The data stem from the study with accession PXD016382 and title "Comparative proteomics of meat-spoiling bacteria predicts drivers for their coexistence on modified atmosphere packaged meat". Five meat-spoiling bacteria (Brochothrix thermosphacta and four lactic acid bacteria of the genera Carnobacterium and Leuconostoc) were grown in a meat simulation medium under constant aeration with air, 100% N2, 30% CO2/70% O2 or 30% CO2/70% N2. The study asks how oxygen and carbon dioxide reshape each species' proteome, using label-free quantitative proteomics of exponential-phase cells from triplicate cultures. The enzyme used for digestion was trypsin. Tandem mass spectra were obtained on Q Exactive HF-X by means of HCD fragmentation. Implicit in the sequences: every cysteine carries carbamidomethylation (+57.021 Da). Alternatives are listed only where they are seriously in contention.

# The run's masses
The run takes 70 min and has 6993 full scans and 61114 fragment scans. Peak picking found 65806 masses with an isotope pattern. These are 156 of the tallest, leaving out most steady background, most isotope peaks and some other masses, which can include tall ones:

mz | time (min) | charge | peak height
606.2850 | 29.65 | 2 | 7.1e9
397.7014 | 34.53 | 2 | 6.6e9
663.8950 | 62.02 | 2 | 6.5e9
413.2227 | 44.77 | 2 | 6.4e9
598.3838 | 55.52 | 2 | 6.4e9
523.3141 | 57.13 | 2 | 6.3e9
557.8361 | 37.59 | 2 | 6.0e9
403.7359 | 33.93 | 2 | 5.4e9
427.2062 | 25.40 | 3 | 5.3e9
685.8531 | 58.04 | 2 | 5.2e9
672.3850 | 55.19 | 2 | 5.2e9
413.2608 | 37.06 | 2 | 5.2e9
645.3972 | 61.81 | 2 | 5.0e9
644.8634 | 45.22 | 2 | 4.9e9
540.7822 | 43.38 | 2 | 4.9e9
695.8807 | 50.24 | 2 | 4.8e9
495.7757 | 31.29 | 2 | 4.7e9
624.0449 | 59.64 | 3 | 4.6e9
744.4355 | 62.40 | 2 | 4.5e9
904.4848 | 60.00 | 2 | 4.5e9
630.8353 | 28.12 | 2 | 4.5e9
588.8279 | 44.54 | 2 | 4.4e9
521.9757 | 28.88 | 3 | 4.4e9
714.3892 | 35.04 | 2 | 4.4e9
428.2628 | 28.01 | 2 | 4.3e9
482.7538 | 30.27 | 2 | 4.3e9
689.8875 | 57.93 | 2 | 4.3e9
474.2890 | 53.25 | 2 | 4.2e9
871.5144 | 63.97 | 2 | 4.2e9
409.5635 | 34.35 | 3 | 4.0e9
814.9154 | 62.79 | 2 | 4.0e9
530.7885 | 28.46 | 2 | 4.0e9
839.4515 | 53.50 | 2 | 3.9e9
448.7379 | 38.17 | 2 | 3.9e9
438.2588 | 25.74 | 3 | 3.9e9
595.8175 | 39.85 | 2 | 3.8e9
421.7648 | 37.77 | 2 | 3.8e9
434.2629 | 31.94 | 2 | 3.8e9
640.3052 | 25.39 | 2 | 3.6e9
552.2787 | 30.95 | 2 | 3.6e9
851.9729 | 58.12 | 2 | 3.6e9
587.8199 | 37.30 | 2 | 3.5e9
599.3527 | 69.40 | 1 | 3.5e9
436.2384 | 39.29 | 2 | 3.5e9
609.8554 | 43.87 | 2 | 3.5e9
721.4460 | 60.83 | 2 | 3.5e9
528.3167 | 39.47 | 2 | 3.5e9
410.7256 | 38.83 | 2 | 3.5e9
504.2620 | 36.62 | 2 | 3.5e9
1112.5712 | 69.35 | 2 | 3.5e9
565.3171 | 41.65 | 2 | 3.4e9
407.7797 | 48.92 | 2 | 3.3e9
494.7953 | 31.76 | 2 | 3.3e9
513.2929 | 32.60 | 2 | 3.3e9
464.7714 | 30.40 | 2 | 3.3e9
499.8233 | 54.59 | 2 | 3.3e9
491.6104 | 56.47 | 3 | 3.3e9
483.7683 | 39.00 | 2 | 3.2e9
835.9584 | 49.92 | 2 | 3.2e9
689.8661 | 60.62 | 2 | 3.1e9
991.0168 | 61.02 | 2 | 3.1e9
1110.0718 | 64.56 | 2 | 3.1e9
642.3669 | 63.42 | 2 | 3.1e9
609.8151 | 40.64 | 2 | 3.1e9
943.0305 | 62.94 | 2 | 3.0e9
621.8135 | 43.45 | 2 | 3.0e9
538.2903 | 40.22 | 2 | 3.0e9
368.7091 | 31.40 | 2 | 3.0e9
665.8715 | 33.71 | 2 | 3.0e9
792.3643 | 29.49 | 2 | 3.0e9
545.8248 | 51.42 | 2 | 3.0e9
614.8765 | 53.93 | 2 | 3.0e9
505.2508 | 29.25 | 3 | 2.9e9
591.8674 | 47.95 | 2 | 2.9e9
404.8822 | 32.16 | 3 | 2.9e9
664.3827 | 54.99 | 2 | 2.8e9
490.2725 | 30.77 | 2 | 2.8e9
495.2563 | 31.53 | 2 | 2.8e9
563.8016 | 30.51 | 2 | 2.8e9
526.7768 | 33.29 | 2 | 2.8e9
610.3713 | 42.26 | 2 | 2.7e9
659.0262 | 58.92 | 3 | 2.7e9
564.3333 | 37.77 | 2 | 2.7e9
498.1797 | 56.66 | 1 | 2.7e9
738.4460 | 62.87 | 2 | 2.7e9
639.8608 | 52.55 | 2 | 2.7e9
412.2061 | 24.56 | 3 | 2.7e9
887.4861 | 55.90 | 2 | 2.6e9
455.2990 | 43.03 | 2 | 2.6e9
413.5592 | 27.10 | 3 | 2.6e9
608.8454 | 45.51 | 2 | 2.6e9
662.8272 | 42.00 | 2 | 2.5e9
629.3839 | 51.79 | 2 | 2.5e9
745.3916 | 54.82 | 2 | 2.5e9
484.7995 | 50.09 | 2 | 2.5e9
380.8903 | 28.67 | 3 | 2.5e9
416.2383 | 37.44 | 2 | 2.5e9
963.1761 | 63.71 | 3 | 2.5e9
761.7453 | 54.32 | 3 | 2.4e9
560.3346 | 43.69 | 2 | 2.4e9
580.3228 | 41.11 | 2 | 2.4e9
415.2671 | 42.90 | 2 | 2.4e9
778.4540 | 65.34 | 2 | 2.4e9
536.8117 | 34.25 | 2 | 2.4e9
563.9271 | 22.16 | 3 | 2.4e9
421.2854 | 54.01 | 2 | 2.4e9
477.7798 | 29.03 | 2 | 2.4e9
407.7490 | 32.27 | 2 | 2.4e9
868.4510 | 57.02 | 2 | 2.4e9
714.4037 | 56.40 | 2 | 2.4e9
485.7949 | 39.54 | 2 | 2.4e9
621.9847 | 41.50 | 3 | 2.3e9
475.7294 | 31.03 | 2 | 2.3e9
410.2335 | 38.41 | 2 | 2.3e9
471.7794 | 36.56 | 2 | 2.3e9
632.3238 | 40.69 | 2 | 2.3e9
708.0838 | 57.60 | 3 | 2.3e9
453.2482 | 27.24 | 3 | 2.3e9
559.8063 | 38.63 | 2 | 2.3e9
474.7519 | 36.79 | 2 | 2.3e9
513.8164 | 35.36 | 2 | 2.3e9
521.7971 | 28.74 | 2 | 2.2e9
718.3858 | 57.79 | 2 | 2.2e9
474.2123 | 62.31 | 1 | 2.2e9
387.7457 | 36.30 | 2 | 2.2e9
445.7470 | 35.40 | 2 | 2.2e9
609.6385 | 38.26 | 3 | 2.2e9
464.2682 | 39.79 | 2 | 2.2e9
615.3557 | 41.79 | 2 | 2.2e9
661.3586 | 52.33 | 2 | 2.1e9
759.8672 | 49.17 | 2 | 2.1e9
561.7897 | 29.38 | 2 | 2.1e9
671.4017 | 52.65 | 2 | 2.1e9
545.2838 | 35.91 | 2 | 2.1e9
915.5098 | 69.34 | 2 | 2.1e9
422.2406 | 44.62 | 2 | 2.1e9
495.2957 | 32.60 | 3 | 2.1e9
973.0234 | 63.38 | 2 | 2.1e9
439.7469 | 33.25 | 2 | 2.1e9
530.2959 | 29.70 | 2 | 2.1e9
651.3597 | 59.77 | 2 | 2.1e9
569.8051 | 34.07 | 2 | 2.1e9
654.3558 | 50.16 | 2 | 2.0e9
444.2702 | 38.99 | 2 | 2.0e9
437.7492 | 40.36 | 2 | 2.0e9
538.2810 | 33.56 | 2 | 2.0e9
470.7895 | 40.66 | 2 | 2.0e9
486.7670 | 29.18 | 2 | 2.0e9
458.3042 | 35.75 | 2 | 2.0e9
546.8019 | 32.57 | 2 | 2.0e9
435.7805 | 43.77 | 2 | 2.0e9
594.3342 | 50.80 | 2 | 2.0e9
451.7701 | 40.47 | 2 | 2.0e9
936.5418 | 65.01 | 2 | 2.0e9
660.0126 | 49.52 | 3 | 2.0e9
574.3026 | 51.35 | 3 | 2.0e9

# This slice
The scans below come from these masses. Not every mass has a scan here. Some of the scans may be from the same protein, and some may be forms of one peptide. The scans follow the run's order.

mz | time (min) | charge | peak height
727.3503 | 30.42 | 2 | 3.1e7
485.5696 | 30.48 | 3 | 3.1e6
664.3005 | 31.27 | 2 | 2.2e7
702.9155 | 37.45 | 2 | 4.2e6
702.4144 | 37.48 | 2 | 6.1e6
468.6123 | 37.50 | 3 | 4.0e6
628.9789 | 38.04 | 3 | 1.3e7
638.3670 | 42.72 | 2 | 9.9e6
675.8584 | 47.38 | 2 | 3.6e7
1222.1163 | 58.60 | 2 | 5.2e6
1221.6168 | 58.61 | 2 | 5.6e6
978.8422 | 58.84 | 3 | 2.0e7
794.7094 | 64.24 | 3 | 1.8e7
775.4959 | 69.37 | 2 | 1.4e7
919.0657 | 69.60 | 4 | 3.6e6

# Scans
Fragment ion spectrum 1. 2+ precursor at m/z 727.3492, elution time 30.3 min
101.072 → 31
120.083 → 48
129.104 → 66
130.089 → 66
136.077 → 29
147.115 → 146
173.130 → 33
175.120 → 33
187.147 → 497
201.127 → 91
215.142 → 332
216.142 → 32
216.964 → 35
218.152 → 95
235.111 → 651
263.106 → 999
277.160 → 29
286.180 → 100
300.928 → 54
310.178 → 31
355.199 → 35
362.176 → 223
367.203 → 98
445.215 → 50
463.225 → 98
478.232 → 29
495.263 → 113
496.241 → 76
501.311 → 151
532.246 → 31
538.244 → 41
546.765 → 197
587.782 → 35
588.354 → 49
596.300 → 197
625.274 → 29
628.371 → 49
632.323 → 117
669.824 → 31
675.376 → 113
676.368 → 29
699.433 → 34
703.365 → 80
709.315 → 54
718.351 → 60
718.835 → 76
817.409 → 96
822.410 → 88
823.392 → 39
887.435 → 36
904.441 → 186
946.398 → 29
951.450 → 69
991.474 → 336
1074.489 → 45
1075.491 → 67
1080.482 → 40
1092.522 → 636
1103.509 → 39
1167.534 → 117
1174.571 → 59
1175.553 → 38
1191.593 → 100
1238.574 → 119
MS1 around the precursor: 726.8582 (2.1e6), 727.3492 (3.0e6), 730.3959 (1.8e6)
Annotation: {"y_1": 147.115, "y_2": 310.178, "y_3": 367.203, "y_4": 495.263, "y_5": 632.323, "y_6": 703.365, "y_7": 817.409, "y_8": 904.441, "y_9": 991.474, "y_9^2+": 496.241, "y_10": 1092.522, "y_10^2+": 546.765, "y_11": 1191.593, "y_11^2+": 596.300, "b_2": 263.106, "b_3": 362.176, "b_4": 463.225, "y_1-H2O": 129.104, "y_1-NH3": 130.089, "y_4-NH3": 478.232, "y_10-NH3": 1075.491, "y_11-NH3": 1174.571, "y_11-NH3^2+": 587.782, "b_4-H2O": 445.215, "b_5-H2O": 532.246, "a_2": 235.111, "precursor-H2O^2+": 718.351, "precursor-NH3^2+": 718.835, "internal-VT-CO": 173.130, "internal-VT": 201.127, "imm. Q": 101.072, "imm. F": 120.083, "imm. Y": 136.077}
Possible sequences:
  DFVTSSNAHQGYK - confident, 99%
Source protein: Protein-tyrosine-phosphatase (CKN69_04970, A0A5F0N2M3)

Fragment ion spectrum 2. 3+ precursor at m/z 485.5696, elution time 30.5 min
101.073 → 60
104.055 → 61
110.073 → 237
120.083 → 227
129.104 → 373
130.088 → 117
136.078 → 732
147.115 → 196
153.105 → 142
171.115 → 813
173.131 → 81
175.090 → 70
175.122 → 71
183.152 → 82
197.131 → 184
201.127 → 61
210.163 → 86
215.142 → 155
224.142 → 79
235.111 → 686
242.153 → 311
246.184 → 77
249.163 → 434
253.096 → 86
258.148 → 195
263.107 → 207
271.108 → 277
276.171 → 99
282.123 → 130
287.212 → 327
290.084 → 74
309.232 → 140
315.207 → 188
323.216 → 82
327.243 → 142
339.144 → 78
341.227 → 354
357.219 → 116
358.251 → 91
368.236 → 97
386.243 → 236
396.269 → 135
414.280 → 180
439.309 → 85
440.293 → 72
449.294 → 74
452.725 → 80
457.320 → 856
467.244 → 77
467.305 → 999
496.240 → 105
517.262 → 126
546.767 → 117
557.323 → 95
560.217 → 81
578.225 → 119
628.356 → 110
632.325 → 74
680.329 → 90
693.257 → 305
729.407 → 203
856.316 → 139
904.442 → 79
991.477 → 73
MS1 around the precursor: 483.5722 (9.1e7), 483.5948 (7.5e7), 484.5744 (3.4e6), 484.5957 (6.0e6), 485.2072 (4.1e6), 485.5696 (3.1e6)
Annotation: {"y_1": 147.115, "y_5": 632.325, "y_8": 904.442, "y_8^2+": 452.725, "y_9": 991.477, "y_9^2+": 496.240, "y_10^2+": 546.767, "b_2": 263.107, "y_1-H2O": 129.104, "y_1-NH3": 130.088, "a_2": 235.111, "imm. Q": 101.073, "imm. H": 110.073, "imm. F": 120.083, "imm. Y": 136.078}
Possible sequences:
  DFVTSSNAHQGYK at M+1 - probable, 90%
Source protein: Protein-tyrosine-phosphatase (CKN69_04970, A0A5F0N2M3)

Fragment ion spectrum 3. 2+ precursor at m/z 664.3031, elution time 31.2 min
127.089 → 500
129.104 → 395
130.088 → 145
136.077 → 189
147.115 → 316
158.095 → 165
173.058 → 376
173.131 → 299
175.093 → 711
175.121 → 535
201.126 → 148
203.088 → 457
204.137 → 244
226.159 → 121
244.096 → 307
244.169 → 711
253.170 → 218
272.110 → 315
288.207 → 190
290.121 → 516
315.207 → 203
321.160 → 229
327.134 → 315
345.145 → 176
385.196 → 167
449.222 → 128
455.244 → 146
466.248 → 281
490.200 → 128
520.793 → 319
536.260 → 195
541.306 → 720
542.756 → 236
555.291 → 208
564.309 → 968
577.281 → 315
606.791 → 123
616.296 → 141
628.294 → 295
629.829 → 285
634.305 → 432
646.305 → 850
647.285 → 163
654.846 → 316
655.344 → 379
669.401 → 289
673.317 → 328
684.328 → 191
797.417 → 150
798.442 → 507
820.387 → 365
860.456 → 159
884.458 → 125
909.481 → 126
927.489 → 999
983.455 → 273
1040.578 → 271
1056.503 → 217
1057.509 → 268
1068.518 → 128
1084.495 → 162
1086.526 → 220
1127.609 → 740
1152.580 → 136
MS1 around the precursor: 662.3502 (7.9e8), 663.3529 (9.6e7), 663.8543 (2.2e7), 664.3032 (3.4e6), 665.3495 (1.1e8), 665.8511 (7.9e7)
Annotation: {"y_1": 147.115, "y_2": 204.137, "y_5": 536.260, "y_6": 673.317, "y_7": 820.387, "y_8": 983.455, "y_9": 1084.495, "y_9^2+": 542.756, "y_11^2+": 606.791, "b_2": 173.058, "b_3": 244.096, "b_4": 345.145, "y_1-H2O": 129.104, "y_1-NH3": 130.088, "b_4-H2O": 327.134, "b_5-H2O": 490.200, "imm. Y": 136.077}
Possible sequences:
  DGATYFHCTAGK - confident, 99%
Source protein: Protein-tyrosine-phosphatase (CKN69_04970, A0A5F0N2M3)

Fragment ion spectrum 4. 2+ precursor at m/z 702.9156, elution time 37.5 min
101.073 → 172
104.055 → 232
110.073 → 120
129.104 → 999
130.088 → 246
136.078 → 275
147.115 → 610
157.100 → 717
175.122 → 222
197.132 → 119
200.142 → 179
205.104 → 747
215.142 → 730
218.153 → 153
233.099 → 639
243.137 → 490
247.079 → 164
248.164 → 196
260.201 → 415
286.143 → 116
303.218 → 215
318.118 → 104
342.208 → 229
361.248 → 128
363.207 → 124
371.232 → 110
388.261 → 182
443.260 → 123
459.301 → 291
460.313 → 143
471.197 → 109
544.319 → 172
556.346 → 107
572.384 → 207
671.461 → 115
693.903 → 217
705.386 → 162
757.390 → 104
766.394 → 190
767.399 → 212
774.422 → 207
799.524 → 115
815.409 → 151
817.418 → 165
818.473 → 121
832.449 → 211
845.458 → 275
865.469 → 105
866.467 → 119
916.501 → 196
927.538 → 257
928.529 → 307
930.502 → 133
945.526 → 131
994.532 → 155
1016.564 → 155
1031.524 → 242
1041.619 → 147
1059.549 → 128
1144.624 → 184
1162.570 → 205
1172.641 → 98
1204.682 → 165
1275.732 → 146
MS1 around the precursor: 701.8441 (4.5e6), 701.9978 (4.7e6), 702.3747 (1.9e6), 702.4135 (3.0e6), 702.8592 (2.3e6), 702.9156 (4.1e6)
Annotation: {"y_1": 147.115, "y_2": 260.201, "y_3": 388.261, "y_4": 459.301, "y_5": 572.384, "y_6": 671.461, "y_9": 1041.619, "y_10": 1204.682, "y_11": 1275.732, "b_2": 200.142, "b_3": 363.207, "b_7": 832.449, "b_8": 945.526, "b_9": 1016.564, "b_10": 1144.624, "y_1-H2O": 129.104, "y_1-NH3": 130.088, "y_3-NH3": 371.232, "b_7-NH3": 815.409, "precursor-NH3^2+": 693.903, "imm. Q": 101.073, "imm. Y": 136.078}
Possible sequences:
  KAYNQQVLAQLK at M+1 - confident, 99%
Source protein: Protein-tyrosine-phosphatase (CKN69_04970, A0A5F0N2M3)

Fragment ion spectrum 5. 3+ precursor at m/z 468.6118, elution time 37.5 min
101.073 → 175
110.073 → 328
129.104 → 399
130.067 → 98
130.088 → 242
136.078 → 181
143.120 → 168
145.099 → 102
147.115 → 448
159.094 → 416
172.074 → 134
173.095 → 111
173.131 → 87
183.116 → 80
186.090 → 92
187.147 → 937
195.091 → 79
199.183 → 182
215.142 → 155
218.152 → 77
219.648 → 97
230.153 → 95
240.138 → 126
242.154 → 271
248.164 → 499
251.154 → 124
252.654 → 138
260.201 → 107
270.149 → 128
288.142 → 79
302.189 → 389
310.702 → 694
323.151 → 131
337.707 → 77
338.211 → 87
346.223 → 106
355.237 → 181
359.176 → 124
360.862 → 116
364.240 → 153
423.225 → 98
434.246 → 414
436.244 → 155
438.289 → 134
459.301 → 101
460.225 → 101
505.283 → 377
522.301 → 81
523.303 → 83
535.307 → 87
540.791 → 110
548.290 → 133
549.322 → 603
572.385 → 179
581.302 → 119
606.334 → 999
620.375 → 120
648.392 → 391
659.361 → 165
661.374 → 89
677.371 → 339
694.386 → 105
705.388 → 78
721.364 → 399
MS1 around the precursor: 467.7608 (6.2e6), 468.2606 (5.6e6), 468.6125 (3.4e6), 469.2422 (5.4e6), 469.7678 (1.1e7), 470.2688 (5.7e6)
Annotation: {"y_1": 147.115, "y_2": 260.201, "y_4": 459.301, "y_4^2+": 230.153, "y_5": 572.385, "y_1-H2O": 129.104, "y_1-NH3": 130.088, "b_2-NH3": 183.116, "b_4-NH3": 460.225, "imm. Q": 101.073, "imm. Y": 136.078}
Possible sequences:
  KAYNQQVLAQLK - probable, 90%
Source protein: Protein-tyrosine-phosphatase (CKN69_04970, A0A5F0N2M3)

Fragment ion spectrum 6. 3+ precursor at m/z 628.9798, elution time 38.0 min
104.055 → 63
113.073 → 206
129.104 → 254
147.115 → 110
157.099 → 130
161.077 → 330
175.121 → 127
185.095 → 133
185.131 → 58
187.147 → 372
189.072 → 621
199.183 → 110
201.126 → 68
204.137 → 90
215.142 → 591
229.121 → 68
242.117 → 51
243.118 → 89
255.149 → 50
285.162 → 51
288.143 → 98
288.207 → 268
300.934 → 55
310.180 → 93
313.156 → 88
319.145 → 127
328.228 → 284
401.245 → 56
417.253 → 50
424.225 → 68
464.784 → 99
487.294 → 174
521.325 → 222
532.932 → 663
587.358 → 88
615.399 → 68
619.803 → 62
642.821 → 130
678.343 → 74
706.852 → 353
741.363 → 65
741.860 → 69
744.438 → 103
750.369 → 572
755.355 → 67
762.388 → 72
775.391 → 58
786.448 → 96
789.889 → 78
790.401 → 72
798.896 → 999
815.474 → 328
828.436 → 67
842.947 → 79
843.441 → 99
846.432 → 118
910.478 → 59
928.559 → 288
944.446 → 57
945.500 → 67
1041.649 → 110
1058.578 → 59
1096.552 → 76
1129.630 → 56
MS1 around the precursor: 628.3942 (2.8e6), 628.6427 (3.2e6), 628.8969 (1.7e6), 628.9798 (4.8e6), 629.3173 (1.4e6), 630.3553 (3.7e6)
Annotation: no assignments
Possible sequences: none found

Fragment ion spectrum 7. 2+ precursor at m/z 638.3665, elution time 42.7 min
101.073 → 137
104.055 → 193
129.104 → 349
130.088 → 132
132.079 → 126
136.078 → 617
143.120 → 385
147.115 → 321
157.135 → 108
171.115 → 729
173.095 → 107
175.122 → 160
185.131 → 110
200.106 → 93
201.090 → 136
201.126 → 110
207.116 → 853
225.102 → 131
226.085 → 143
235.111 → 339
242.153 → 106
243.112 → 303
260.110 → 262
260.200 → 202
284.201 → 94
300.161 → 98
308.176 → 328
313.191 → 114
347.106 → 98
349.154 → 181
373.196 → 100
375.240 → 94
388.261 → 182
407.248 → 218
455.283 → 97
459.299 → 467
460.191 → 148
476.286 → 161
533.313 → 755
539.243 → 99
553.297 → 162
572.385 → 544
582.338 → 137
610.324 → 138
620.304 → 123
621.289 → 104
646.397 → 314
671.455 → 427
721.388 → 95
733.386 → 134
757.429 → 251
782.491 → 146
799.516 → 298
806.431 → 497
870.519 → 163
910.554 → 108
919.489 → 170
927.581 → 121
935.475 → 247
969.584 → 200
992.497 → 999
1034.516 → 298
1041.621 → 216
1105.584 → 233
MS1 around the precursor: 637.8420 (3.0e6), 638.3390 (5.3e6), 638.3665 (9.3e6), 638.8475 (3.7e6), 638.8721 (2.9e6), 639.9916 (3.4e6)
Against scan 5, this peptide measures about 128.10 Da lighter. The peaks in common include that scan's y_1, y_2, y_4 and y_5.
Annotation: {"y_1": 147.115, "y_2": 260.200, "y_3": 388.261, "y_4": 459.299, "y_5": 572.385, "y_6": 671.455, "y_7": 799.516, "y_8": 927.581, "y_9": 1041.621, "b_2": 235.111, "b_3": 349.154, "y_1-H2O": 129.104, "y_1-NH3": 130.088, "y_7-NH3": 782.491, "y_8-NH3": 910.554, "b_4-NH3": 460.191, "a_2": 207.116, "internal-LAQ": 313.191, "imm. Q": 101.073, "imm. Y": 136.078}
Possible sequences:
  AYNQQVLAQLK - confident, 99%
Source protein: Protein-tyrosine-phosphatase (CKN69_04970, A0A5F0N2M3)
Likely co-fragmented peptide: VALGECIGTTVR (2+, m/z 638.35): b_2 171.115, y_1 175.122, b_3 284.201, y_3 375.240, y_5 533.313, y_6 646.397, y_7 806.431, y_8 935.475, y_9 992.497, y_10 1105.584

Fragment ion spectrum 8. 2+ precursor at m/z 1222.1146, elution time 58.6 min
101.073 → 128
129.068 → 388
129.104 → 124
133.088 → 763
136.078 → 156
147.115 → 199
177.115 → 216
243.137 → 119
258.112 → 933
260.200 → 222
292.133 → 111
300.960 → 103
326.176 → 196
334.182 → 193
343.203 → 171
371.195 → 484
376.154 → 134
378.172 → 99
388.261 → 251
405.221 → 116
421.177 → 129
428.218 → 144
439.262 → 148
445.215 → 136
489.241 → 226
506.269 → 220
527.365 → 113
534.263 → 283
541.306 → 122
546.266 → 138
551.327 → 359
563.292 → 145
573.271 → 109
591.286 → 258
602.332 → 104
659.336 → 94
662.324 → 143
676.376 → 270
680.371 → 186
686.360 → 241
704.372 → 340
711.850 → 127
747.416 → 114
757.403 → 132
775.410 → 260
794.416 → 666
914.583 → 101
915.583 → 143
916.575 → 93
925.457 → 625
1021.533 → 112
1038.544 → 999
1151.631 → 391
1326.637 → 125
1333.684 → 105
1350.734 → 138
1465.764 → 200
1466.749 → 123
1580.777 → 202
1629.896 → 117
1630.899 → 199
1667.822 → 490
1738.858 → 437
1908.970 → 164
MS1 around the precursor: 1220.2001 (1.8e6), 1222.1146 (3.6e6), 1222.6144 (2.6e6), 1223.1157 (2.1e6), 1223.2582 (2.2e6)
Annotation: {"y_1": 147.115, "y_2": 260.200, "y_3": 388.261, "y_4": 551.327, "y_5": 680.371, "y_6": 794.416, "y_7": 925.457, "y_8": 1038.544, "y_9": 1151.631, "y_11": 1350.734, "y_12": 1465.764, "y_13": 1580.777, "y_14": 1667.822, "y_15": 1738.858, "y_17": 1908.970, "b_2": 129.068, "b_3": 258.112, "b_4": 371.195, "b_5": 534.263, "b_6": 591.286, "b_7": 704.372, "b_8": 775.410, "y_1-H2O": 129.104, "b_6-H2O": 573.271, "b_7-H2O": 686.360, "b_8-H2O": 757.403, "a_2": 101.073, "a_4": 343.203, "a_5": 506.269, "a_6": 563.292, "a_7": 676.376, "a_8": 747.416, "internal-EL": 243.137, "internal-YQ": 292.133, "internal-LYG": 334.182, "internal-YQL": 405.221, "internal-EYQ": 421.177, "internal-DQAI": 428.218, "imm. Y": 136.078}
Possible sequences:
  GAELYGLASDDQAILMNEYQLK at M+1 - confident, 99%
Source protein: Protein-tyrosine-phosphatase (CKN69_04970, A0A5F0N2M3)

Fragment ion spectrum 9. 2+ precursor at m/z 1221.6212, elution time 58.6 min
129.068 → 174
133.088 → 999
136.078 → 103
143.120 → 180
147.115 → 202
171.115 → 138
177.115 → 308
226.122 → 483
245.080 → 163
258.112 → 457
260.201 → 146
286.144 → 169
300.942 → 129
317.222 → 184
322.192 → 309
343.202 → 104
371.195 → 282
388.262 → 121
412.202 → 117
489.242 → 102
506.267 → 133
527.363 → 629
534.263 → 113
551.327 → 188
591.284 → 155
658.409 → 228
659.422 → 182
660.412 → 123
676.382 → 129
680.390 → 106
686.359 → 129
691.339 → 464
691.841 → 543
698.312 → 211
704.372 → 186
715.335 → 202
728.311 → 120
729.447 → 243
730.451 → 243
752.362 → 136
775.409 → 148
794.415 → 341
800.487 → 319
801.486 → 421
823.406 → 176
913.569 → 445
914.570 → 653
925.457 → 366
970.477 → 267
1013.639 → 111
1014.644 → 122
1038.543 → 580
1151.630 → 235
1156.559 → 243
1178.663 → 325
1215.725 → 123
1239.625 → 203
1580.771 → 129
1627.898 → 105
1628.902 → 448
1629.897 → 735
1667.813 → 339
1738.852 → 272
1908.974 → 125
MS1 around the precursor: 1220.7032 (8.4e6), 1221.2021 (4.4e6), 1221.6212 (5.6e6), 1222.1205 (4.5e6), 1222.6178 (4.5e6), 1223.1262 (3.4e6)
Annotation: {"y_1": 147.115, "y_2": 260.201, "y_3": 388.262, "y_4": 551.327, "y_6": 794.415, "y_7": 925.457, "y_8": 1038.543, "y_9": 1151.630, "y_13": 1580.771, "y_14": 1667.813, "y_15": 1738.852, "y_17": 1908.974, "b_2": 129.068, "b_3": 258.112, "b_4": 371.195, "b_5": 534.263, "b_6": 591.284, "b_7": 704.372, "b_8": 775.409, "b_7-H2O": 686.359, "a_4": 343.202, "a_5": 506.267, "imm. Y": 136.078}
Possible sequences:
  GAELYGLASDDQAILMNEYQLK - probable, 90%
Source protein: Protein-tyrosine-phosphatase (CKN69_04970, A0A5F0N2M3)

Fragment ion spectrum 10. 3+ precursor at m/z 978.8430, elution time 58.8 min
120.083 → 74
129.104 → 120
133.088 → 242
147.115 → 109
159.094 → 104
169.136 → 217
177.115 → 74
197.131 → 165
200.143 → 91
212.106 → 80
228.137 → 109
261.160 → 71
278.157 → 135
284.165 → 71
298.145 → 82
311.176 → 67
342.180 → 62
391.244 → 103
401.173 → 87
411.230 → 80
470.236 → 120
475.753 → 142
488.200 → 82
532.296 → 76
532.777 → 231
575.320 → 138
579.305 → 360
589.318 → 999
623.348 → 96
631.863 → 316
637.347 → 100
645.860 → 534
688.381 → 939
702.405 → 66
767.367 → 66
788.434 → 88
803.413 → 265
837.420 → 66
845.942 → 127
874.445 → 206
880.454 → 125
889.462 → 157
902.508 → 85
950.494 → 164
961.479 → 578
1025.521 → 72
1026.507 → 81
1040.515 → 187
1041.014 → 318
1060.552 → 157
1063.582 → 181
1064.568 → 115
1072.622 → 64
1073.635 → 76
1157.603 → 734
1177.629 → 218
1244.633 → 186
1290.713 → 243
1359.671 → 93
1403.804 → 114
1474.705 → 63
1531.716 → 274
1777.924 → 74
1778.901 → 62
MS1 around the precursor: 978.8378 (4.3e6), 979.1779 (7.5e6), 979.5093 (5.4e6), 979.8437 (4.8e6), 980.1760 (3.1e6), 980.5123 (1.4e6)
Annotation: {"y_1": 147.115, "y_2": 278.157, "y_3": 391.244, "y_6": 688.381, "y_8": 874.445, "y_9": 961.479, "y_10": 1060.552, "y_11": 1157.603, "y_11^2+": 579.305, "y_12": 1244.633, "y_13": 1359.671, "y_14": 1474.705, "y_15": 1531.716, "b_8": 950.494, "b_8^2+": 475.753, "b_9": 1063.582, "b_9^2+": 532.296, "b_10": 1177.629, "b_10^2+": 589.318, "b_11": 1290.713, "b_11^2+": 645.860, "b_12": 1403.804, "b_12^2+": 702.405, "b_14^2+": 788.434, "b_15^2+": 845.942, "b_16": 1777.924, "b_16^2+": 889.462, "y_1-H2O": 129.104, "b_11-NH3^2+": 637.347, "b_16-H2O^2+": 880.454, "internal-PV-CO": 169.136, "internal-PV": 197.131, "internal-VQ-CO": 200.143, "internal-PN": 212.106, "internal-VQ": 228.137, "internal-SPV": 284.165, "internal-PAE": 298.145, "internal-PNV": 311.176, "internal-NVQ": 342.180, "internal-LGDD": 401.173, "internal-PAEI": 411.230, "imm. F": 120.083}
Possible sequences:
  LPNVQNHFINILGDDSPVSADPAEIMK - confident, 98%
Source protein: Protein-tyrosine-phosphatase (CKN69_04970, A0A5F0N2M3)

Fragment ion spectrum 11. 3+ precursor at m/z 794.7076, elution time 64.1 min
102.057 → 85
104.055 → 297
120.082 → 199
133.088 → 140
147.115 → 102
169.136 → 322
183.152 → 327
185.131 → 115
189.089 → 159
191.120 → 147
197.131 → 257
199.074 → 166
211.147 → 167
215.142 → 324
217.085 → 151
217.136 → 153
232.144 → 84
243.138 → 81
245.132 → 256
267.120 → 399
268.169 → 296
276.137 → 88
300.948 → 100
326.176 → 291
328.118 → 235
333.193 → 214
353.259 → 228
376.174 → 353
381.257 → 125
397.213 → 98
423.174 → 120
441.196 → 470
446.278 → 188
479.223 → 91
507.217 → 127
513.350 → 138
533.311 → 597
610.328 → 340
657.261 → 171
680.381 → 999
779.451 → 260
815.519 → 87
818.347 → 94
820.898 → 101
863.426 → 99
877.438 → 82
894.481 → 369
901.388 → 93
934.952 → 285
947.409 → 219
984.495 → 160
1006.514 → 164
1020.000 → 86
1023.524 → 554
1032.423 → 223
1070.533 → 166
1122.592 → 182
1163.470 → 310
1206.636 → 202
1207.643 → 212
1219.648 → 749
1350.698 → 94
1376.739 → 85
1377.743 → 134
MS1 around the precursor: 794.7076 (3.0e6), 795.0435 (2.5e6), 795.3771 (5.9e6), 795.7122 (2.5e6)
Annotation: no assignments
Possible sequences: no reliable match

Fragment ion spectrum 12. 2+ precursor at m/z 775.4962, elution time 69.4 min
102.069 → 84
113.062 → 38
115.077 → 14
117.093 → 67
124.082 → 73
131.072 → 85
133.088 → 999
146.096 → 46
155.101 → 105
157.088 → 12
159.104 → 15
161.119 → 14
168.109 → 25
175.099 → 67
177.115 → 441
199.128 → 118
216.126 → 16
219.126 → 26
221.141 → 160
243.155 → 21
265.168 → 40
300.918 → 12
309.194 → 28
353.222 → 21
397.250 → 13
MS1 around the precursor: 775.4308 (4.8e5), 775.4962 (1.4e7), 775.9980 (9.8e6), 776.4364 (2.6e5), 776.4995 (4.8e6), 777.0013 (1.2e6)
Annotation: no assignments
Possible sequences: unidentified

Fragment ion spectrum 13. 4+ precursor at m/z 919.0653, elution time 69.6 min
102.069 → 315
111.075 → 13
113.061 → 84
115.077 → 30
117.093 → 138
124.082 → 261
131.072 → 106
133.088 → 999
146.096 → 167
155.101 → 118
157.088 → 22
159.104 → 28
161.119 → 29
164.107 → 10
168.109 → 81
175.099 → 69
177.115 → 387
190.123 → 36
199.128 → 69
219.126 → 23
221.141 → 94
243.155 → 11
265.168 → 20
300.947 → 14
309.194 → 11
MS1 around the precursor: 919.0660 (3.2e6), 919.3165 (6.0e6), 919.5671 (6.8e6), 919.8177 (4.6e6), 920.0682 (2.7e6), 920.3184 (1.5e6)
Annotation: no assignments
Possible sequences: none found

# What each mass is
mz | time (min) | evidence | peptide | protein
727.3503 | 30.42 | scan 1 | DFVTSSNAHQGYK | Protein-tyrosine-phosphatase (A0A5F0N2M3)
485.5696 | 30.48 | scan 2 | DFVTSSNAHQGYK at M+1 | Protein-tyrosine-phosphatase (A0A5F0N2M3)
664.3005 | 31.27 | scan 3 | DGATYFHCTAGK | Protein-tyrosine-phosphatase (A0A5F0N2M3)
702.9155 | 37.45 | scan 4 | KAYNQQVLAQLK at M+1 | Protein-tyrosine-phosphatase (A0A5F0N2M3)
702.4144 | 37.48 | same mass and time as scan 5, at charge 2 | KAYNQQVLAQLK | Protein-tyrosine-phosphatase (A0A5F0N2M3)
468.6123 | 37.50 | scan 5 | KAYNQQVLAQLK | Protein-tyrosine-phosphatase (A0A5F0N2M3)
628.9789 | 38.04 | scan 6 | unknown | -
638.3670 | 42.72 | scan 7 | AYNQQVLAQLK | Protein-tyrosine-phosphatase (A0A5F0N2M3)
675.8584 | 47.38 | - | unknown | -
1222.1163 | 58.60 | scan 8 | GAELYGLASDDQAILMNEYQLK at M+1 | Protein-tyrosine-phosphatase (A0A5F0N2M3)
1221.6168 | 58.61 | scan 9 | GAELYGLASDDQAILMNEYQLK | Protein-tyrosine-phosphatase (A0A5F0N2M3)
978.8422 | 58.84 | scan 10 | LPNVQNHFINILGDDSPVSADPAEIMK | Protein-tyrosine-phosphatase (A0A5F0N2M3)
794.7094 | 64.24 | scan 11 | unknown | -
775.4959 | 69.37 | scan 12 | unknown | -
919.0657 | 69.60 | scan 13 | unknown | -

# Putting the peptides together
- Scans 1, 2, 3, 4, 5, 7, 8, 9 and 10: 6 peptides of Protein-tyrosine-phosphatase (CKN69_04970, A0A5F0N2M3). These scans cover residues 40-61, 80-106, 125-137, 148-159 and 192-203 of its 266 residues.